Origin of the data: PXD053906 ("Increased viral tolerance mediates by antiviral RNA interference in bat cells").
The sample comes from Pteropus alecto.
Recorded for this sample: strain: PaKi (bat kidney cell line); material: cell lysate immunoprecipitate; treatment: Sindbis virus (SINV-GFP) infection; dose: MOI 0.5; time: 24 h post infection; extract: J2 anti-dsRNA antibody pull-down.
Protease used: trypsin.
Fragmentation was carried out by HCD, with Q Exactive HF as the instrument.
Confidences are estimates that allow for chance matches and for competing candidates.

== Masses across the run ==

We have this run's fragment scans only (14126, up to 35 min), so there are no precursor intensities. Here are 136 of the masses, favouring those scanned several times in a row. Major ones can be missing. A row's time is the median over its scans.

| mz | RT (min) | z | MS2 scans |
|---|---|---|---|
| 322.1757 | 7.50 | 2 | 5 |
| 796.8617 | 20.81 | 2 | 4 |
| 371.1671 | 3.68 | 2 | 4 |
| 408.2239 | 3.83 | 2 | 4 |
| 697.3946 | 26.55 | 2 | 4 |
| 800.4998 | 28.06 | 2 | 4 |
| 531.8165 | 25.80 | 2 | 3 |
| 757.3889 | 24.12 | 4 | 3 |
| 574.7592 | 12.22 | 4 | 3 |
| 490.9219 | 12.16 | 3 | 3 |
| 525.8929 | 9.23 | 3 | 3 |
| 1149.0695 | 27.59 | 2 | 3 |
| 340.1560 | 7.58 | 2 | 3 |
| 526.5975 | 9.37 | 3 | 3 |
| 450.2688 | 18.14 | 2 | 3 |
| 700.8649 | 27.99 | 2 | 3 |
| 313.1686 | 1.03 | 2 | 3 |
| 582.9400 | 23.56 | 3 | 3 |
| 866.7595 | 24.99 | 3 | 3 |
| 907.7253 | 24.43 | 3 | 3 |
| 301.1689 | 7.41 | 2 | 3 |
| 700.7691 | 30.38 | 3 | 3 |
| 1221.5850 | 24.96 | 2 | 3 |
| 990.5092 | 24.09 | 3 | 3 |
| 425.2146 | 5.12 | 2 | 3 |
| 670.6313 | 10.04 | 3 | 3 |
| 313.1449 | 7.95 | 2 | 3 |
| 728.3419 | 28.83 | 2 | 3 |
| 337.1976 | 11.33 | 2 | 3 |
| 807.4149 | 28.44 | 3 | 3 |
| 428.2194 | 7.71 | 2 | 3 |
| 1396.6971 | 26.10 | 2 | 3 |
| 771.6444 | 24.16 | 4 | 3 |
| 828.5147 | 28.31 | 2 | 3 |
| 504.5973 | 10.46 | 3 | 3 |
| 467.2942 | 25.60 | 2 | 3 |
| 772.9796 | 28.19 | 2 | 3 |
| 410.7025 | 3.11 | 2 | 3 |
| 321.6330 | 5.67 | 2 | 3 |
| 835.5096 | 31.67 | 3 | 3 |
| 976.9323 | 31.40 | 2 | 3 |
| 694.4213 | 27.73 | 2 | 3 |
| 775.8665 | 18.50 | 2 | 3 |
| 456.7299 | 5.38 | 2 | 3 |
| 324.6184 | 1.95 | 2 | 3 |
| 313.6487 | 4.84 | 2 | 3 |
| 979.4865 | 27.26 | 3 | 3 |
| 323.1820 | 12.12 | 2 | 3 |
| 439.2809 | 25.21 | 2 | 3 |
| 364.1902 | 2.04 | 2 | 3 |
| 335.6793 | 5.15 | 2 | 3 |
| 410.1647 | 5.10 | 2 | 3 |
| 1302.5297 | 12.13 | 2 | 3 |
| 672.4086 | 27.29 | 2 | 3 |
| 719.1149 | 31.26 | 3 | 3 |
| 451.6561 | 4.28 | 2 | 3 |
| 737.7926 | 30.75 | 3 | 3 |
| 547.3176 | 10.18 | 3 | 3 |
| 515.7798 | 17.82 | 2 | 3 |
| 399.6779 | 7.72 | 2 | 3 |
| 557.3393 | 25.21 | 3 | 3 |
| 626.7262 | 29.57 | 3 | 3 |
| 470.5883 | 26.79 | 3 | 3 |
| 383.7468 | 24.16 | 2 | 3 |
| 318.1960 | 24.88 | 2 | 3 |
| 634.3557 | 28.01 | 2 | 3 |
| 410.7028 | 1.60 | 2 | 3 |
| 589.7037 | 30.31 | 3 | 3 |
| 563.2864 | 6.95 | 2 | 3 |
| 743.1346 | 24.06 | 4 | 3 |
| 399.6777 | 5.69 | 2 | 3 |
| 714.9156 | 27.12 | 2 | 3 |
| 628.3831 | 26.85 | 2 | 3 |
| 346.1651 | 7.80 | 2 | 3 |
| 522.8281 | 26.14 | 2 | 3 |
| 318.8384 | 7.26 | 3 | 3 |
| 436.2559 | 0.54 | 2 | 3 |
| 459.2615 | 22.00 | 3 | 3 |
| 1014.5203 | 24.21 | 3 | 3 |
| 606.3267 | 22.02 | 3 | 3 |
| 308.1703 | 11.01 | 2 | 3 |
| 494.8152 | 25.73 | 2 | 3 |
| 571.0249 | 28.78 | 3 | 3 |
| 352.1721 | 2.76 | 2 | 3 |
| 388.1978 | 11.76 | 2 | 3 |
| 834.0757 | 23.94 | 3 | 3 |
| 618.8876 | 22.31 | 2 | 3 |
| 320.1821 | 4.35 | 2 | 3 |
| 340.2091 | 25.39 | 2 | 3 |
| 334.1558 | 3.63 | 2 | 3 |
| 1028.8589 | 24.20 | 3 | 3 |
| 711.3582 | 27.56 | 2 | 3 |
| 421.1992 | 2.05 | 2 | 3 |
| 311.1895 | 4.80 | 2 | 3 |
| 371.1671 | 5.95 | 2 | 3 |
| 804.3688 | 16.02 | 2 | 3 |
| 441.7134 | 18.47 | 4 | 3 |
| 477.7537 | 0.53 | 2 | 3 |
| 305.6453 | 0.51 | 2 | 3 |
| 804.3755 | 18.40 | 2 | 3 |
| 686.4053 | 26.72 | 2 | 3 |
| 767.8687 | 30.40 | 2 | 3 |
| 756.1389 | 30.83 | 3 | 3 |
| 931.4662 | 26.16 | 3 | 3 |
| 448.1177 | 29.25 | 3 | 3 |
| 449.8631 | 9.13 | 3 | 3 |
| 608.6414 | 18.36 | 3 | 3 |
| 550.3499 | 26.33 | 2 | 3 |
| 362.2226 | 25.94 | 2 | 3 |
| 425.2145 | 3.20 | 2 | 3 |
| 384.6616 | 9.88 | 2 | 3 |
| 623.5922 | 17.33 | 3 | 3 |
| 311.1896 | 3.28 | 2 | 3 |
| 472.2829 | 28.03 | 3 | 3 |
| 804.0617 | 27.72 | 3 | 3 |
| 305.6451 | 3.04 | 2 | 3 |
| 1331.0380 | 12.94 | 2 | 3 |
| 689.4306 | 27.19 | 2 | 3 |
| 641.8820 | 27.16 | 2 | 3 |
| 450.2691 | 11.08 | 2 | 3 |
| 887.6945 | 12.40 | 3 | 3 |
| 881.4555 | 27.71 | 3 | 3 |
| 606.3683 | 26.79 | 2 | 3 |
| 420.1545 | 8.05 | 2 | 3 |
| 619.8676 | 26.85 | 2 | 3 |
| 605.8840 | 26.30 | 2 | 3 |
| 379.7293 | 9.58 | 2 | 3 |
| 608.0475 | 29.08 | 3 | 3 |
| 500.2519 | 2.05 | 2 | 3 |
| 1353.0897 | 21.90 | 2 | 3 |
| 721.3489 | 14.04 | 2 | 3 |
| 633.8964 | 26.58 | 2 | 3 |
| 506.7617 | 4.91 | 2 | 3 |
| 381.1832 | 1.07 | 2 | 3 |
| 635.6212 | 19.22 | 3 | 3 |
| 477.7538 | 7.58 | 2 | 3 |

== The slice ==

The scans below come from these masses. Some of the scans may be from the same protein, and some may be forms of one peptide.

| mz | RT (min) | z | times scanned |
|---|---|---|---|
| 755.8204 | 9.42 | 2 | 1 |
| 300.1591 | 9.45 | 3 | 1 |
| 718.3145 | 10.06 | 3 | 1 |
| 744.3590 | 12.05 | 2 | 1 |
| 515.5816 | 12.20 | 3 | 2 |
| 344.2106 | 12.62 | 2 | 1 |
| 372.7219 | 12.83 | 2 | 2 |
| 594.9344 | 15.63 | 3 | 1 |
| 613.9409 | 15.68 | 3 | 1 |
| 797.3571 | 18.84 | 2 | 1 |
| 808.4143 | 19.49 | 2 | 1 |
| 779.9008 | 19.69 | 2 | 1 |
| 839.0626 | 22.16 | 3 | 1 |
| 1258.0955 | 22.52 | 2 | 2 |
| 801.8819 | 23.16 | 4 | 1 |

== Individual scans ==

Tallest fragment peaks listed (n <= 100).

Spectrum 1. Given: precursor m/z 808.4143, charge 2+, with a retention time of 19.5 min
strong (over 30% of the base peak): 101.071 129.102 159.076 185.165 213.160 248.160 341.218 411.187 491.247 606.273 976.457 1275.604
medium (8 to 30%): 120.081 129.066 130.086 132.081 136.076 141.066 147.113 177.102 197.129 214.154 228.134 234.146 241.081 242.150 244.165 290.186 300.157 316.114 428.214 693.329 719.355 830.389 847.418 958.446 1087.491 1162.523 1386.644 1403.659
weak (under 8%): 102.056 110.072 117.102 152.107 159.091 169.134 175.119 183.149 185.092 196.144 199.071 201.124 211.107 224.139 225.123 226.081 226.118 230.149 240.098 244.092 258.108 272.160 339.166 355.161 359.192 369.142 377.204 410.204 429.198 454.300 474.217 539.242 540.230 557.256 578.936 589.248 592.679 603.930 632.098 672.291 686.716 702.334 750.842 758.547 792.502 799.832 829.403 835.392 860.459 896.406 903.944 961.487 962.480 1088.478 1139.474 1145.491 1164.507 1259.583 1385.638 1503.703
Explained peaks: 147.113 = y1, 248.160 = y2, 377.204 = y3, 491.247 = y4, 606.273 = y5, 719.355 = y6, 847.418 = y7, 976.457 = y8, 1162.523 = y9, 1275.604 = y10, 1403.659 = y11, 702.334 = y11++, 213.160 = b2, 341.218 = b3, 454.300 = b4, 129.102 = y1-H2O, 130.086 = y1-NH3, 230.149 = y2-H2O, 359.192 = y3-H2O, 474.217 = y4-NH3, 589.248 = y5-NH3, 829.403 = y7-H2O, 830.389 = y7-NH3, 958.446 = y8-H2O, 1145.491 = y9-NH3, 1386.644 = y11-NH3, 693.329 = y11-H2O++, 185.165 = a2, 214.154 = int. QL-CO, 226.081 = int. NE-H2O, 228.134 = int. VQ, 240.098 = int. EQ-H2O, 242.150 = int. QL, 244.092 = int. NE, 258.108 = int. EQ, 272.160 = int. LE(cam)-CO, 300.157 = int. LE(cam), 316.114 = int. E(cam)E, 410.204 = int. QLE(cam)-H2O, 411.187 = int. LE(cam)E-H2O, 428.214 = int. QLE(cam), 429.198 = int. LE(cam)E, 557.256 = int. QLE(cam)E, 101.071 = immonium Q, 102.056 = immonium E
Top candidate: IVQLE(cam)EQLDNETK
ID confidence: fairly confident
Source protein: Myosin-9 (PAL_GLEAN10015410, L5KG11)

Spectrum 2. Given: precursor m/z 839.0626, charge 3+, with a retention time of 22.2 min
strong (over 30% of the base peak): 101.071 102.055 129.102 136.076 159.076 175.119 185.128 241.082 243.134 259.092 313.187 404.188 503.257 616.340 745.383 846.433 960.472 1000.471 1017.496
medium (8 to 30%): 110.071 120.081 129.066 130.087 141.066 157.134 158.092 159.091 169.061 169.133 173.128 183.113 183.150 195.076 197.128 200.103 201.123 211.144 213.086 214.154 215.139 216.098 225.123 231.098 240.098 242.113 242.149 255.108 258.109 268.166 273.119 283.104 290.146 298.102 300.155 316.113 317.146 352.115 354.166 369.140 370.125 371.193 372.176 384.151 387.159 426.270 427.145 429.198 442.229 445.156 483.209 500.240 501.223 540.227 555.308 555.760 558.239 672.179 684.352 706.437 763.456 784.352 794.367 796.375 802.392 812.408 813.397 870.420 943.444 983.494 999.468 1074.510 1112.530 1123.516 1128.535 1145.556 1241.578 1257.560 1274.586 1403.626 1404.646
Explained peaks: 175.119 = y1, 290.146 = y2, 404.188 = y3, 503.257 = y4, 616.340 = y5, 745.383 = y6, 846.433 = y7, 960.472 = y8, 1017.496 = y9, 1145.556 = y10, 1274.586 = y11, 1403.626 = y12, 185.128 = b2, 313.187 = b3, 426.270 = b4, 555.308 = b5, 684.352 = b6, 813.397 = b7, 1112.530 = b9, 1241.578 = b10, 158.092 = y1-NH3, 273.119 = y2-NH3, 387.159 = y3-NH3, 943.444 = y8-NH3, 1000.471 = y9-NH3, 500.240 = y9-H2O++, 1128.535 = y10-NH3, 1257.560 = y11-NH3, 796.375 = b7-NH3, 157.134 = a2, 200.103 = int. AQ, 213.086 = int. TE-H2O, 214.154 = int. QL-CO, 215.139 = int. LE-CO, 216.098 = int. NT, 225.123 = int. LE-H2O, 231.098 = int. TE, 240.098 = int. EQ-H2O, 241.082 = int. EE-H2O, 242.149 = int. QL, 243.134 = int. LE, 258.109 = int. EQ, 259.092 = int. EE, 298.102 = int. E(cam)E-H2O, 300.155 = int. LE(cam), 316.113 = int. E(cam)E, 354.166 = int. LEE-H2O, 371.193 = int. QLE, 372.176 = int. LEE, 427.145 = int. E(cam)EE-H2O, 429.198 = int. ELE(cam), 442.229 = int. AQLE, 445.156 = int. E(cam)EE, 558.239 = int. EELE(cam), 101.071 = immonium Q, 102.055 = immonium E
Top candidate: IAQLEEELE(cam)EEQGNTELVNDR
ID confidence: doubtful
Other candidates: IAQLEEE(cam)LEEEQGNTELVNDR (doubtful); IAQLEE(cam)ELEEEQGNTELVNDR (doubtful); IAQLEEELEE(cam)EQGNTELVNDR (doubtful)
Localization is not certain.
Source protein: Myosin-9 (PAL_GLEAN10015410, L5KG11), if the peptide is right

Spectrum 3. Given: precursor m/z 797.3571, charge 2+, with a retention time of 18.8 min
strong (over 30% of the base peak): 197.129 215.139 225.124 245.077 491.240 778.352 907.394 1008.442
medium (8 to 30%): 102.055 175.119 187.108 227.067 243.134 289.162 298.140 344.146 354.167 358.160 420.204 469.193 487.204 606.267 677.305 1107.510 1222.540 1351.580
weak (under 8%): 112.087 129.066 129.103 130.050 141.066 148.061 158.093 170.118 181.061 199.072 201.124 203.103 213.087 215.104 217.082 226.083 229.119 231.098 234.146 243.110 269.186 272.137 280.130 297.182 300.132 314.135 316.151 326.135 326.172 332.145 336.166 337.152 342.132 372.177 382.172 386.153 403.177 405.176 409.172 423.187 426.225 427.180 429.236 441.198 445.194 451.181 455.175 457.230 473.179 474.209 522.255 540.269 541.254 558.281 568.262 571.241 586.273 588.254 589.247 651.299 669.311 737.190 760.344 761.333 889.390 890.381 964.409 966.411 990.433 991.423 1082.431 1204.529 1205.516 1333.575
Explained peaks: 175.119 = y1, 289.162 = y2, 420.204 = y3, 491.240 = y4, 606.267 = y5, 677.305 = y6, 778.352 = y7, 907.394 = y8, 1008.442 = y9, 1107.510 = y10, 1222.540 = y11, 1351.580 = y12, 243.134 = b2, 372.177 = b3, 487.204 = b4, 586.273 = b5, 158.093 = y1-NH3, 272.137 = y2-NH3, 403.177 = y3-NH3, 474.209 = y4-NH3, 588.254 = y5-H2O, 760.344 = y7-H2O, 761.333 = y7-NH3, 889.390 = y8-H2O, 445.194 = y8-H2O++, 990.433 = y9-H2O, 991.423 = y9-NH3, 1204.529 = y11-H2O, 1205.516 = y11-NH3, 1333.575 = y12-H2O, 225.124 = b2-H2O, 354.167 = b3-H2O, 469.193 = b4-H2O, 568.262 = b5-H2O, 669.311 = b6-H2O, 102.055 = a1, 215.139 = a2, 558.281 = a5, 187.108 = int. DV-CO, 201.124 = int. VT, 203.103 = int. TE-CO, 213.087 = int. TE-H2O, 215.104 = int. DV, 217.082 = int. ED-CO, 227.067 = int. ED-H2O, 231.098 = int. TE, 245.077 = int. ED, 298.140 = int. DVT-H2O, 314.135 = int. TET-H2O, 316.151 = int. DVT, 326.135 = int. EDV-H2O, 332.145 = int. TET, 344.146 = int. EDV, 358.160 = int. LED, 457.230 = int. LEDV, 112.087 = immonium R-NH3
Top candidate: ELEDVTETADAMNR
ID confidence: confident
Source protein: Myosin-9 (PAL_GLEAN10015410, L5KG11)

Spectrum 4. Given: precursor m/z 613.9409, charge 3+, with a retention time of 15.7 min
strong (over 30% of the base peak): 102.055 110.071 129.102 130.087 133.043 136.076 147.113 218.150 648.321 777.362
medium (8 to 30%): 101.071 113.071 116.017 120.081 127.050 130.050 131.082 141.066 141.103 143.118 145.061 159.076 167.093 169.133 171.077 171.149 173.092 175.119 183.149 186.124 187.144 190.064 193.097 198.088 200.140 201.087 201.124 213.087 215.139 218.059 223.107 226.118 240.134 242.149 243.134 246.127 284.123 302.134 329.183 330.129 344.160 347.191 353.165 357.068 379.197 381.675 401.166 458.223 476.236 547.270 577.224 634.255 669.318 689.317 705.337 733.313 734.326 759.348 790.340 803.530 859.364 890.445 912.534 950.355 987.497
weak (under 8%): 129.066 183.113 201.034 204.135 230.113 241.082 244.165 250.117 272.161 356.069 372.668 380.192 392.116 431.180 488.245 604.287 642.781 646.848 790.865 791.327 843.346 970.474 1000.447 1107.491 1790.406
Explained peaks: 147.113 = y1, 218.150 = y2, 347.191 = y3, 476.236 = y4, 547.270 = y5, 648.321 = y6, 777.362 = y7, 890.445 = y8, 1107.491 = y10, 186.124 = b1, 577.224 = b4, 634.255 = b5, 733.313 = b6, 790.340 = b7, 950.355 = b8, 129.102 = y1-H2O, 130.087 = y1-NH3, 200.140 = y2-H2O, 201.124 = y2-NH3, 329.183 = y3-H2O, 458.223 = y4-H2O, 759.348 = y7-H2O, 669.318 = b6-CH4SO, 284.123 = int. ETA-H2O, 302.134 = int. ETA, 330.129 = int. AEE, 401.166 = int. EDGV, 431.180 = int. ETAE, 102.055 = immonium E, 133.043 = immonium C(cam)
Top candidate: (cam)-KM(ox)EDGVGC(cam)LETAEEAK
ID confidence: leaning
Other candidates: K(cam)M(ox)EDGVGC(cam)LETAEEAK (doubtful); KM(ox)E(cam)DGVGC(cam)LETAEEAK (doubtful)
Localization is not certain.
Source protein: Myosin-9 (PAL_GLEAN10015410, L5KG11)

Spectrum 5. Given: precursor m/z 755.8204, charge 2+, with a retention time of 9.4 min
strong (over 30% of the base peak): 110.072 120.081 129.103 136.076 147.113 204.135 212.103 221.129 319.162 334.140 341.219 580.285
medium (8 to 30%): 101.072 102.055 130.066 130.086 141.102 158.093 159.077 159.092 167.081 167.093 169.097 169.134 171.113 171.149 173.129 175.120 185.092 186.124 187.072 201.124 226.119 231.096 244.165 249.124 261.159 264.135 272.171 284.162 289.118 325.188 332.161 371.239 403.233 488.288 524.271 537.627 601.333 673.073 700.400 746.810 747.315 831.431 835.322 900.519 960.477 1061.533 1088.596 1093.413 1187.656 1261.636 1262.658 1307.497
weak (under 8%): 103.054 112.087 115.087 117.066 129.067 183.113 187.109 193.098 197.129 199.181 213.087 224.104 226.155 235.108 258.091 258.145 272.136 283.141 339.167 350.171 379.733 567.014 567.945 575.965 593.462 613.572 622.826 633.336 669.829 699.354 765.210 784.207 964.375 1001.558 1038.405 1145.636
Explained peaks: 147.113 = y1, 204.135 = y2, 319.162 = y3, 1038.405 = y9, 186.124 = b2, 835.322 = b8, 964.375 = b9, 1093.413 = b10, 1307.497 = b12, 129.103 = y1-H2O, 130.086 = y1-NH3, 187.109 = y2-NH3, 169.097 = b2-NH3, 746.810 = precursor-H2O++, 747.315 = precursor-NH3++, 102.055 = immonium E
Top candidate: KGTGEC(cam)SDEEVDGK
ID confidence: confident
Source protein: Myosin-9 (PAL_GLEAN10015410, L5KG11)

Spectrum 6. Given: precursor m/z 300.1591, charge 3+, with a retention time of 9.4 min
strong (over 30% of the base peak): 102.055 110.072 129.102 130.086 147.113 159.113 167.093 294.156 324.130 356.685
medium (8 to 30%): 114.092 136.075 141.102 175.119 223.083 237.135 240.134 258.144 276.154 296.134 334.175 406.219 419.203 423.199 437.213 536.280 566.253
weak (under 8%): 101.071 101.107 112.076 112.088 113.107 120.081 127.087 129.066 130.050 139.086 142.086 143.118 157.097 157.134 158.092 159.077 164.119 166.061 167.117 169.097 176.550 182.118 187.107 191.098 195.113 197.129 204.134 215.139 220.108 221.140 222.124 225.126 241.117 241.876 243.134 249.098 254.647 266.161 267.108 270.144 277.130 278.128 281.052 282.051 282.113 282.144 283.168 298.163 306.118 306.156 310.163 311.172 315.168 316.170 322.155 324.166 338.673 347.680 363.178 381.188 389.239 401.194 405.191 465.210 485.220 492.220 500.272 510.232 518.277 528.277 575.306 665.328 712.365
Explained peaks: 147.113 = y1, 276.154 = y2, 389.239 = y3, 518.277 = y4, 712.365 = y5, 356.685 = y5++, 406.219 = y6++, 187.107 = b2, 381.188 = b3, 191.098 = b3++, 510.232 = b4, 129.102 = y1-H2O, 130.086 = y1-NH3, 258.144 = y2-H2O, 500.272 = y4-H2O, 347.680 = y5-H2O++, 169.097 = b2-H2O, 363.178 = b3-H2O, 492.220 = b4-H2O, 159.113 = a2, 294.156 = precursor-H2O+++, 215.139 = int. EL-CO, 225.126 = int. EL-H2O, 243.134 = int. EL, 296.134 = int. H(cam)E-CO, 306.118 = int. H(cam)E-H2O, 324.130 = int. H(cam)E, 405.191 = int. VH(cam)E-H2O, 419.203 = int. H(cam)EL-H2O, 423.199 = int. VH(cam)E, 437.213 = int. H(cam)EL, 536.280 = int. VH(cam)EL, 566.253 = int. H(cam)ELE, 101.107 = immonium K, 102.055 = immonium E, 110.072 = immonium H
Top candidate: SVH(cam)ELEK
ID confidence: leaning
Source protein: Myosin-9 (PAL_GLEAN10015410, L5KG11), if the peptide is right

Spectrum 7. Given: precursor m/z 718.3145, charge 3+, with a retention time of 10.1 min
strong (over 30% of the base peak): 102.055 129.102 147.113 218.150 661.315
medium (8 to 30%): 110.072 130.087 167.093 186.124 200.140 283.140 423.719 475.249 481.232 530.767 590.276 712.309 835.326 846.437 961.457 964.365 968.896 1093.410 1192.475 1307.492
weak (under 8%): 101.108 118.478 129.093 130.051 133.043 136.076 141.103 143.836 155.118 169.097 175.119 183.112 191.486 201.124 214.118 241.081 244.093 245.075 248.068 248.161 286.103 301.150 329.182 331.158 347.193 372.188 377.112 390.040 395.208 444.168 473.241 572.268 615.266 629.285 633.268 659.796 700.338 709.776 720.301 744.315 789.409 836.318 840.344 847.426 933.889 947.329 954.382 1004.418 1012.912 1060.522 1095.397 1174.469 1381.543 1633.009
Relative to scan 5, this peptide measures about 642.30 Da heavier. The peaks in common include that scan's b2, b8, b9, b10, b12 and y1. Moved by the same mass: that scan's y2 to 846.437 (y9 here), y3 to 961.457 (y10 here).
Explained peaks: 147.113 = y1, 218.150 = y2, 347.193 = y3, 475.249 = y5, 590.276 = y6, 661.315 = y7, 331.158 = y7++, 789.409 = y8, 395.208 = y8++, 846.437 = y9, 423.719 = y9++, 961.457 = y10, 481.232 = y10++, 1060.522 = y11, 530.767 = y11++, 933.889 = y18++, 1012.912 = y20++, 186.124 = b2, 473.241 = b5, 633.268 = b6, 720.301 = b7, 835.326 = b8, 964.365 = b9, 1093.410 = b10, 1192.475 = b11, 1307.492 = b12, 129.102 = y1-H2O, 130.087 = y1-NH3, 200.140 = y2-H2O, 201.124 = y2-NH3, 329.182 = y3-H2O, 572.268 = y6-H2O, 1004.418 = y20-NH3++, 169.097 = b2-NH3, 615.266 = b6-H2O, 947.329 = b9-NH3, 1174.469 = b11-H2O, 101.108 = a1, 712.309 = precursor-H2O+++, 244.093 = int. ADG, 245.075 = int. DE, 248.068 = int. C(cam)S, 301.150 = int. DGK, 372.188 = int. DGKA, 377.112 = int. EC(cam)S, 102.055 = immonium E, 133.043 = immonium C(cam)
Top candidate: KGTGEC(cam)SDEEVDGKADGAEAK
ID confidence: confident
Source protein: Myosin-9 (PAL_GLEAN10015410, L5KG11)

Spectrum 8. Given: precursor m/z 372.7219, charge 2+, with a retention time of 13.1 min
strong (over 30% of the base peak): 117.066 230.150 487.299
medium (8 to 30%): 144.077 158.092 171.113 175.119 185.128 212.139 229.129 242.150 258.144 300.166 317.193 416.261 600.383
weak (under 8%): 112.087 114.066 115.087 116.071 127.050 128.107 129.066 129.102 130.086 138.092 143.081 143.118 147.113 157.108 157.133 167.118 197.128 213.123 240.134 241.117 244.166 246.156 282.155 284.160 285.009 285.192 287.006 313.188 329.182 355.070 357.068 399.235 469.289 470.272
Explained peaks: 175.119 = y1, 246.156 = y2, 317.193 = y3, 416.261 = y4, 487.299 = y5, 600.383 = y6, 258.144 = b2, 329.182 = b3, 157.108 = y1-H2O, 158.092 = y1-NH3, 229.129 = y2-NH3, 300.166 = y3-NH3, 399.235 = y4-NH3, 470.272 = y5-NH3, 240.134 = b2-H2O, 117.066 = a1, 230.150 = a2, 115.087 = int. AA-CO, 143.081 = int. AA, 143.118 = int. AV-CO, 157.133 = int. LA-CO, 171.113 = int. AV, 185.128 = int. LA, 242.150 = int. AVA, 313.188 = int. AVAA, 112.087 = immonium R-NH3
Top candidate: (cam)-SLAVAAR
ID confidence: fairly confident
Source protein: Myosin-9 (PAL_GLEAN10015410, L5KG11)

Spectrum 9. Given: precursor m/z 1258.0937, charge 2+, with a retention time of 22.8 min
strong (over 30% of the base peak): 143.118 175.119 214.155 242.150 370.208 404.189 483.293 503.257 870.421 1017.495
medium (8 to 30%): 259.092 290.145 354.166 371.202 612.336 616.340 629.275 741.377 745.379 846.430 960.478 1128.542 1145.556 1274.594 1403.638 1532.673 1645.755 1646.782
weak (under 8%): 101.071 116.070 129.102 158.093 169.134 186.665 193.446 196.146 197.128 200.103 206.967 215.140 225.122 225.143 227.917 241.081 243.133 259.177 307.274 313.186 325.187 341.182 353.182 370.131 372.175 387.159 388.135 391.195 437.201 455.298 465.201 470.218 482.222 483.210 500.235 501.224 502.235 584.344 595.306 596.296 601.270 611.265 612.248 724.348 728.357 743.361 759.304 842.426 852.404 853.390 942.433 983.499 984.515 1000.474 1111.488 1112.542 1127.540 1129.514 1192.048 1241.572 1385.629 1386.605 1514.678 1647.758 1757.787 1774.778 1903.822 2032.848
Explained peaks: 175.119 = y1, 290.145 = y2, 404.189 = y3, 503.257 = y4, 616.340 = y5, 745.379 = y6, 846.430 = y7, 960.478 = y8, 1017.495 = y9, 1145.556 = y10, 1274.594 = y11, 1403.638 = y12, 1532.673 = y13, 1645.755 = y14, 1903.822 = y16, 242.150 = b2, 370.208 = b3, 483.293 = b4, 612.336 = b5, 741.377 = b6, 870.421 = b7, 983.499 = b8, 1112.542 = b9, 1241.572 = b10, 158.093 = y1-NH3, 387.159 = y3-NH3, 728.357 = y6-NH3, 1000.474 = y9-NH3, 1127.540 = y10-H2O, 1128.542 = y10-NH3, 1385.629 = y12-H2O, 1386.605 = y12-NH3, 1514.678 = y13-H2O, 1757.787 = y15-NH3, 353.182 = b3-NH3, 595.306 = b5-NH3, 724.348 = b6-NH3, 852.404 = b7-H2O, 853.390 = b7-NH3, 143.118 = a1, 214.155 = a2, 455.298 = a4, 584.344 = a5, 842.426 = a7, 200.103 = int. AQ, 215.140 = int. LE-CO, 225.122 = int. LE-H2O, 241.081 = int. EE-H2O, 243.133 = int. LE, 259.092 = int. EE, 313.186 = int. AQL, 354.166 = int. LEE-H2O, 372.175 = int. LEE, 388.135 = int. EEE, 500.235 = int. QLEE, 101.071 = immonium Q
Top candidate: (cam)-IAQLEEELEEEQGNTELVNDR
ID confidence: leaning
Source protein: Myosin-9 (PAL_GLEAN10015410, L5KG11), if the peptide is right

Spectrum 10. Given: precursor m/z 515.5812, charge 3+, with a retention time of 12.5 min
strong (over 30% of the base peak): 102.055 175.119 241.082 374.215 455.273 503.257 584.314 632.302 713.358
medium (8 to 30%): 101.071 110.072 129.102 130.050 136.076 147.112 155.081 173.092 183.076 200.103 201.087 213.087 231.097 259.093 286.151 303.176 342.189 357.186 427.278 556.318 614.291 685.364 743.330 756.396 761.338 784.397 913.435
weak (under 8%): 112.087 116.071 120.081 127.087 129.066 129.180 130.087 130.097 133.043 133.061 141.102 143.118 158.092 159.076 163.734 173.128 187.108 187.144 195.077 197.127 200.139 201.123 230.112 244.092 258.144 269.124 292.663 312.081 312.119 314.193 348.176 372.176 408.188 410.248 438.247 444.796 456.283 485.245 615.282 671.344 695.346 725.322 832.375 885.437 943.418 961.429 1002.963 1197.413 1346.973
Explained peaks: 175.119 = y1, 303.176 = y2, 374.215 = y3, 503.257 = y4, 632.302 = y5, 761.338 = y6, 832.375 = y7, 961.429 = y8, 342.189 = b2, 455.273 = b3, 584.314 = b4, 292.663 = b4++, 713.358 = b5, 357.186 = b5++, 784.397 = b6, 913.435 = b7, 158.092 = y1-NH3, 286.151 = y2-NH3, 485.245 = y4-H2O, 614.291 = y5-H2O, 615.282 = y5-NH3, 743.330 = y6-H2O, 372.176 = y6-H2O++, 408.188 = y7-NH3++, 943.418 = y8-H2O, 438.247 = b3-NH3, 695.346 = b5-H2O, 348.176 = b5-H2O++, 314.193 = a2, 427.278 = a3, 556.318 = a4, 685.364 = a5, 756.396 = a6, 885.437 = a7, 173.092 = int. EA-CO, 183.076 = int. EA-H2O, 200.103 = int. AQ, 201.087 = int. EA, 231.097 = int. EE-CO, 241.082 = int. EE-H2O, 259.093 = int. EE, 101.071 = immonium Q, 102.055 = immonium E, 112.087 = immonium R-NH3
Top candidate: (cam)-RQLEEAEEEAQR
ID confidence: leaning
Source protein: Myosin-9 (PAL_GLEAN10015410, L5KG11), if the peptide is right

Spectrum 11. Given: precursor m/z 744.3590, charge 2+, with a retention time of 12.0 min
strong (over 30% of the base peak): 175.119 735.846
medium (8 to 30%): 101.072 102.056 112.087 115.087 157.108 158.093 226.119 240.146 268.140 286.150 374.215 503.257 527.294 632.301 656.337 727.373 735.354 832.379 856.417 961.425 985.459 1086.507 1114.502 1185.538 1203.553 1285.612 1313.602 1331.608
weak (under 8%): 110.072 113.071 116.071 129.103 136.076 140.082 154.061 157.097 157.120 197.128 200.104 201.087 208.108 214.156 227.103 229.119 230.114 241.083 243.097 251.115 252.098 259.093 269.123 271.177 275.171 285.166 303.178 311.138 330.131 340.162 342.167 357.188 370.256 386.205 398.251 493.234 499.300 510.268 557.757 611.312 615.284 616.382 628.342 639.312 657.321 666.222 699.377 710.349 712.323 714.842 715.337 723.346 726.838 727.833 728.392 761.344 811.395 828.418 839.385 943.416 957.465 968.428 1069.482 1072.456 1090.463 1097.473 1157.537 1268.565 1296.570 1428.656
Explained peaks: 175.119 = y1, 303.178 = y2, 374.215 = y3, 503.257 = y4, 632.301 = y5, 761.344 = y6, 832.379 = y7, 961.425 = y8, 1090.463 = y9, 1203.553 = y10, 1331.608 = y11, 285.166 = b2, 398.251 = b3, 527.294 = b4, 656.337 = b5, 727.373 = b6, 856.417 = b7, 985.459 = b8, 493.234 = b8++, 1114.502 = b9, 557.757 = b9++, 1185.538 = b10, 1313.602 = b11, 157.108 = y1-H2O, 158.093 = y1-NH3, 286.150 = y2-NH3, 357.188 = y3-NH3, 943.416 = y8-H2O, 1072.456 = y9-H2O, 268.140 = b2-NH3, 510.268 = b4-NH3, 639.312 = b5-NH3, 710.349 = b6-NH3, 839.385 = b7-NH3, 968.428 = b8-NH3, 1097.473 = b9-NH3, 1296.570 = b11-NH3, 370.256 = a3, 499.300 = a4, 628.342 = a5, 699.377 = a6, 828.418 = a7, 957.465 = a8, 1086.507 = a9, 1157.537 = a10, 735.354 = precursor-H2O++, 735.846 = precursor-NH3++, 200.104 = int. AQ, 201.087 = int. EA, 241.083 = int. EE-H2O, 259.093 = int. EE, 330.131 = int. EEA, 101.072 = immonium Q, 102.056 = immonium E, 112.087 = immonium R-NH3
Top candidate: RQLEEAEEEAQR
ID confidence: confident
Source protein: Myosin-9 (PAL_GLEAN10015410, L5KG11)

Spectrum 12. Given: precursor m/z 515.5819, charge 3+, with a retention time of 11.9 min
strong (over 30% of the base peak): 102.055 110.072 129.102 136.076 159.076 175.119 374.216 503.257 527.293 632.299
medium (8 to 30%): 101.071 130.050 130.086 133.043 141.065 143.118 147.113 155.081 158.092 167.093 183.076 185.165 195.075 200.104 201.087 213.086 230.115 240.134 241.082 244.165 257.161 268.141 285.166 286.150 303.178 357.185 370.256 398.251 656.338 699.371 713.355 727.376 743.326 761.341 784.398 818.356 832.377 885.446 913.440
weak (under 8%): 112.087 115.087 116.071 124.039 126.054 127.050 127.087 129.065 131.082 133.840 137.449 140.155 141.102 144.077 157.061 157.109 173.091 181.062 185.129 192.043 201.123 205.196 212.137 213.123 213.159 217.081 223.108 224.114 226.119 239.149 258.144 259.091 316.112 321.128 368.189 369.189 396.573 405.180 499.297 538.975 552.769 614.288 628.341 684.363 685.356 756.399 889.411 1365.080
Relative to scan 11, this peptide measures about 57.02 Da heavier. Shared peaks include that scan's b4, y1, y2, y3, y4, y5, y6 and y7. Moved by the same mass: that scan's b5 to 713.355, b6 to 784.398, b7 to 913.440.
Explained peaks: 175.119 = y1, 303.178 = y2, 374.216 = y3, 503.257 = y4, 632.299 = y5, 761.341 = y6, 832.377 = y7, 285.166 = b2, 398.251 = b3, 527.293 = b4, 713.355 = b5, 357.185 = b5++, 784.398 = b6, 913.440 = b7, 157.109 = y1-H2O, 158.092 = y1-NH3, 286.150 = y2-NH3, 614.288 = y5-H2O, 743.326 = y6-H2O, 268.141 = b2-NH3, 370.256 = a3, 499.297 = a4, 756.399 = a6, 885.446 = a7, 101.071 = immonium Q, 102.055 = immonium E, 112.087 = immonium R-NH3
Top candidate: RQLEE(cam)AEEEAQR
ID confidence: leaning
Source protein: Myosin-9 (PAL_GLEAN10015410, L5KG11), if the peptide is right

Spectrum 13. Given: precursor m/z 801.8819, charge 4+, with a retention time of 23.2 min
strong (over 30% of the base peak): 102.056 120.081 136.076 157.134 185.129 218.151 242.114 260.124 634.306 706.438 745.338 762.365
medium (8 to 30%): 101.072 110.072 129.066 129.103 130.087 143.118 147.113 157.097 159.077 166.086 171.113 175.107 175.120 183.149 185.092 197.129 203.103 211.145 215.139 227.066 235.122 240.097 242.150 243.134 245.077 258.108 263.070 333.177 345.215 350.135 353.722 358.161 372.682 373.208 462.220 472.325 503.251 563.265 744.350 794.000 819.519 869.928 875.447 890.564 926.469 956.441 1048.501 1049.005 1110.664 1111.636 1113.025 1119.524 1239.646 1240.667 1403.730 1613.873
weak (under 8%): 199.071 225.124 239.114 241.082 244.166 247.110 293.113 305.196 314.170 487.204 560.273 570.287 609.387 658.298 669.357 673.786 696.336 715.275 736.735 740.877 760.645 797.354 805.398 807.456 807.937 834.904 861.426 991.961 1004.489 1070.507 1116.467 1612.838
Explained peaks: no assignments
Top candidate: unassigned

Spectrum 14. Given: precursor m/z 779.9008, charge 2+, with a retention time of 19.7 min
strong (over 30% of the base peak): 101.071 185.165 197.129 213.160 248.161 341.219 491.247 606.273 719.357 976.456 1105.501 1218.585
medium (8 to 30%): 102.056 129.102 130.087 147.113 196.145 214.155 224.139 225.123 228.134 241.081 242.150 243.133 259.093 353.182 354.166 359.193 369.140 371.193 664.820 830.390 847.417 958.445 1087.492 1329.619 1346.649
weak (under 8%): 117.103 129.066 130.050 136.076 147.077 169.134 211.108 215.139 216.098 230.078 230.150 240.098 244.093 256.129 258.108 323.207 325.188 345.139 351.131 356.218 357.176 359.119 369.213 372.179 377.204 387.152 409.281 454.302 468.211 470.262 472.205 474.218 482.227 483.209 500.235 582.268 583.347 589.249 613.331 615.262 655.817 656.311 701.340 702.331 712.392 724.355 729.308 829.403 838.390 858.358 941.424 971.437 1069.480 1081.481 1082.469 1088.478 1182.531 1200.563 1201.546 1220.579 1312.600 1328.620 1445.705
Relative to scan 1, this peptide measures about 57.03 Da lighter. Recurring here: that scan's y1, y2, y3, y4, y5, y6, y7 and y8. Shifted by that mass: that scan's y9 to 1105.501, y10 to 1218.585, y11 to 1346.649.
Explained peaks: 147.113 = y1, 248.161 = y2, 377.204 = y3, 491.247 = y4, 606.273 = y5, 719.357 = y6, 847.417 = y7, 976.456 = y8, 1105.501 = y9, 1218.585 = y10, 1346.649 = y11, 1445.705 = y12, 213.160 = b2, 341.219 = b3, 454.302 = b4, 583.347 = b5, 712.392 = b6, 129.102 = y1-H2O, 130.087 = y1-NH3, 230.150 = y2-H2O, 359.193 = y3-H2O, 474.218 = y4-NH3, 589.249 = y5-NH3, 701.340 = y6-H2O, 702.331 = y6-NH3, 829.403 = y7-H2O, 830.390 = y7-NH3, 958.445 = y8-H2O, 1087.492 = y9-H2O, 1088.478 = y9-NH3, 1329.619 = y11-NH3, 664.820 = y11-H2O++, 323.207 = b3-H2O, 185.165 = a2, 214.155 = int. QL-CO, 215.139 = int. LE-CO, 216.098 = int. NE-CO, 225.123 = int. LE-H2O, 228.134 = int. VQ, 230.078 = int. DN, 240.098 = int. EQ-H2O, 241.081 = int. EE-H2O, 242.150 = int. QL, 243.133 = int. LE, 244.093 = int. NE, 258.108 = int. EQ, 259.093 = int. EE, 345.139 = int. NET, 353.182 = int. QLE-H2O, 354.166 = int. LEE-H2O, 357.176 = int. QLD, 359.119 = int. DNE, 369.140 = int. EEQ-H2O, 371.193 = int. QLE, 372.179 = int. LEE, 387.152 = int. EEQ, 470.262 = int. VQLE, 472.205 = int. LDNE, 500.235 = int. QLEE, 101.071 = immonium Q, 102.056 = immonium E
Top candidate: IVQLEEQLDNETK
ID confidence: confident
Source protein: Myosin-9 (PAL_GLEAN10015410, L5KG11)

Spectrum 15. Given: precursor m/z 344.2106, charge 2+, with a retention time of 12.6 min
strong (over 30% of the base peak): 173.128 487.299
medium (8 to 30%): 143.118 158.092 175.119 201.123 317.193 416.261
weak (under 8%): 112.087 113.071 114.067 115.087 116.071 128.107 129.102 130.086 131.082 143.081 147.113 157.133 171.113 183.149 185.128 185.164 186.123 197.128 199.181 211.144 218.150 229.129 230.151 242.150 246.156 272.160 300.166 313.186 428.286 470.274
Relative to scan 8, this peptide measures about 57.02 Da lighter. Shared peaks include scan 8's y1, y2, y3, y4 and y5. Moved by the same mass: that scan's b2 to 201.123, b3 to 272.160.
Explained peaks: 175.119 = y1, 246.156 = y2, 317.193 = y3, 416.261 = y4, 487.299 = y5, 201.123 = b2, 272.160 = b3, 158.092 = y1-NH3, 229.129 = y2-NH3, 300.166 = y3-NH3, 470.274 = y5-NH3, 173.128 = a2, 115.087 = int. AA-CO, 143.081 = int. AA, 143.118 = int. AV-CO, 157.133 = int. LA-CO, 171.113 = int. AV, 185.128 = int. LA, 242.150 = int. AVA, 313.186 = int. AVAA, 112.087 = immonium R-NH3
Top candidate: SLAVAAR
ID confidence: fairly confident
Source protein: Myosin-9 (PAL_GLEAN10015410, L5KG11)

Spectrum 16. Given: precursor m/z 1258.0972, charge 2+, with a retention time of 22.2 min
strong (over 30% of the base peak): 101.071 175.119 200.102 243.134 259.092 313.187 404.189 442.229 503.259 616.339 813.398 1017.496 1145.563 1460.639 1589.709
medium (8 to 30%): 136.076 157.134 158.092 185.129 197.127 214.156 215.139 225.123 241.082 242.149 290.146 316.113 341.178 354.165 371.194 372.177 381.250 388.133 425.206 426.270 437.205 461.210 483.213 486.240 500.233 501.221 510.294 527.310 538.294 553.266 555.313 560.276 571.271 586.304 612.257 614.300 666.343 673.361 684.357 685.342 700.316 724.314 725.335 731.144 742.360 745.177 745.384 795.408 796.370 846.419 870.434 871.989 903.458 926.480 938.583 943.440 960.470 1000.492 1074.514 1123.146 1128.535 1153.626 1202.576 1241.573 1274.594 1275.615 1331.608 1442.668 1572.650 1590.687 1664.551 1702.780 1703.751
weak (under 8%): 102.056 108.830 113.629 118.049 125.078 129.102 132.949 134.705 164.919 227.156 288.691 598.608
Explained peaks: 175.119 = y1, 290.146 = y2, 404.189 = y3, 503.259 = y4, 616.339 = y5, 745.384 = y6, 960.470 = y8, 1017.496 = y9, 1145.563 = y10, 1274.594 = y11, 1589.709 = y13, 1702.780 = y14, 185.129 = b2, 313.187 = b3, 426.270 = b4, 555.313 = b5, 684.357 = b6, 813.398 = b7, 926.480 = b8, 1241.573 = b10, 158.092 = y1-NH3, 943.440 = y8-NH3, 1128.535 = y10-NH3, 538.294 = b5-NH3, 666.343 = b6-H2O, 796.370 = b7-NH3, 157.134 = a2, 200.102 = int. AQ, 214.156 = int. QL-CO, 215.139 = int. LE-CO, 225.123 = int. LE-H2O, 241.082 = int. EE-H2O, 242.149 = int. QL, 243.134 = int. LE, 259.092 = int. EE, 316.113 = int. EE(cam), 354.165 = int. LEE-H2O, 371.194 = int. QLE, 372.177 = int. LEE, 388.133 = int. EEE, 442.229 = int. AQLE, 500.233 = int. QLEE, 501.221 = int. LEEE, 101.071 = immonium Q, 102.056 = immonium E
Top candidate: IAQLEEELEE(cam)EQGNTELVNDR
ID confidence: tentative
Other candidates: IAQLEEELEEE(cam)QGNTELVNDR (doubtful)
Localization is not certain.
Source protein: Myosin-9 (PAL_GLEAN10015410, L5KG11), if the peptide is right

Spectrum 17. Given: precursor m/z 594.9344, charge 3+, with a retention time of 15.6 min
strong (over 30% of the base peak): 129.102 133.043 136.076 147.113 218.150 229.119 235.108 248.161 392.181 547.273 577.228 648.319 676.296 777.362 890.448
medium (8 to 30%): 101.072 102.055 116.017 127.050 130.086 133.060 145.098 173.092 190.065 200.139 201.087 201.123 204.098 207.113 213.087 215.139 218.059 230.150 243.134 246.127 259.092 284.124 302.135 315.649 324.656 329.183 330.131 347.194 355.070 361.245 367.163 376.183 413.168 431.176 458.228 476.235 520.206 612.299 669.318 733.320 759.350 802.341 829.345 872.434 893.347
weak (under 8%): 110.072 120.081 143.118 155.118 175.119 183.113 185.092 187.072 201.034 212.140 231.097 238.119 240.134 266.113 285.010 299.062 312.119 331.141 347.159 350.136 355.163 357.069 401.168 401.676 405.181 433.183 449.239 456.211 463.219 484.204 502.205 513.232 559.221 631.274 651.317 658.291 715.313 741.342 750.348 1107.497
Explained peaks: 147.113 = y1, 218.150 = y2, 347.194 = y3, 476.235 = y4, 547.273 = y5, 648.319 = y6, 777.362 = y7, 890.448 = y8, 1107.497 = y10, 405.181 = b3, 520.206 = b4, 577.228 = b5, 676.296 = b6, 733.320 = b7, 367.163 = b7++, 893.347 = b8, 129.102 = y1-H2O, 130.086 = y1-NH3, 200.139 = y2-H2O, 201.123 = y2-NH3, 329.183 = y3-H2O, 458.228 = y4-H2O, 759.350 = y7-H2O, 872.434 = y8-H2O, 212.140 = b2-CH4SO, 456.211 = b4-CH4SO, 513.232 = b5-CH4SO, 559.221 = b5-H2O, 612.299 = b6-CH4SO, 658.291 = b6-H2O, 669.318 = b7-CH4SO, 715.313 = b7-H2O, 829.345 = b8-CH4SO, 284.124 = int. ETA-H2O, 302.135 = int. ETA, 312.119 = int. AEE-H2O, 330.131 = int. AEE, 331.141 = int. GC(cam)L, 401.168 = int. EDGV, 431.176 = int. ETAE, 102.055 = immonium E, 133.043 = immonium C(cam)
Top candidate: KM(ox)EDGVGC(cam)LETAEEAK
ID confidence: confident
Source protein: Myosin-9 (PAL_GLEAN10015410, L5KG11)

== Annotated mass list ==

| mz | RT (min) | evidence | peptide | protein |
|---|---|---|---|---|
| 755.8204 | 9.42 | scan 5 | KGTGEC(cam)SDEEVDGK | Myosin-9 (L5KG11) |
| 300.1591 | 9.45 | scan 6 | SVH(cam)ELEK (uncertain) | Myosin-9 (L5KG11), if the peptide is right |
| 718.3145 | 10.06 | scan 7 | KGTGEC(cam)SDEEVDGKADGAEAK | Myosin-9 (L5KG11) |
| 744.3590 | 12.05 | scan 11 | RQLEEAEEEAQR | Myosin-9 (L5KG11) |
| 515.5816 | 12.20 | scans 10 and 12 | (cam)-RQLEEAEEEAQR (uncertain) | Myosin-9 (L5KG11), if the peptide is right |
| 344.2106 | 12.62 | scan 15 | SLAVAAR | Myosin-9 (L5KG11) |
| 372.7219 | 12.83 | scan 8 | (cam)-SLAVAAR | Myosin-9 (L5KG11) |
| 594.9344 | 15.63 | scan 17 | KM(ox)EDGVGC(cam)LETAEEAK | Myosin-9 (L5KG11) |
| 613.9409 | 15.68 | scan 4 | (cam)-KM(ox)EDGVGC(cam)LETAEEAK (site uncertain) | Myosin-9 (L5KG11) |
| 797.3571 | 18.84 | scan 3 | ELEDVTETADAMNR | Myosin-9 (L5KG11) |
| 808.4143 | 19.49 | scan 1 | IVQLE(cam)EQLDNETK | Myosin-9 (L5KG11) |
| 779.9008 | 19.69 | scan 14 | IVQLEEQLDNETK | Myosin-9 (L5KG11) |
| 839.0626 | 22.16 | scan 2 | IAQLEEELE(cam)EEQGNTELVNDR (only a guess) | Myosin-9 (L5KG11), if the peptide is right |
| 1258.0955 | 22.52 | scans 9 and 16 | (cam)-IAQLEEELEEEQGNTELVNDR (uncertain) | Myosin-9 (L5KG11), if the peptide is right |
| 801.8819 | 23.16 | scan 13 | no label | - |

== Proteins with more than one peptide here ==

- Scans 1, 3, 4, 5, 7, 8, 11, 14, 15 and 17: 7 peptides of Myosin-9 (PAL_GLEAN10015410, L5KG11). These scans cover residues 1393-1408, 1627-1633, 1837-1849, 1898-1909, 1920-1933 and 1958-1978 of its 1981 residues. Scans 2, 6, 9, 10, 12 and 16 may belong here too.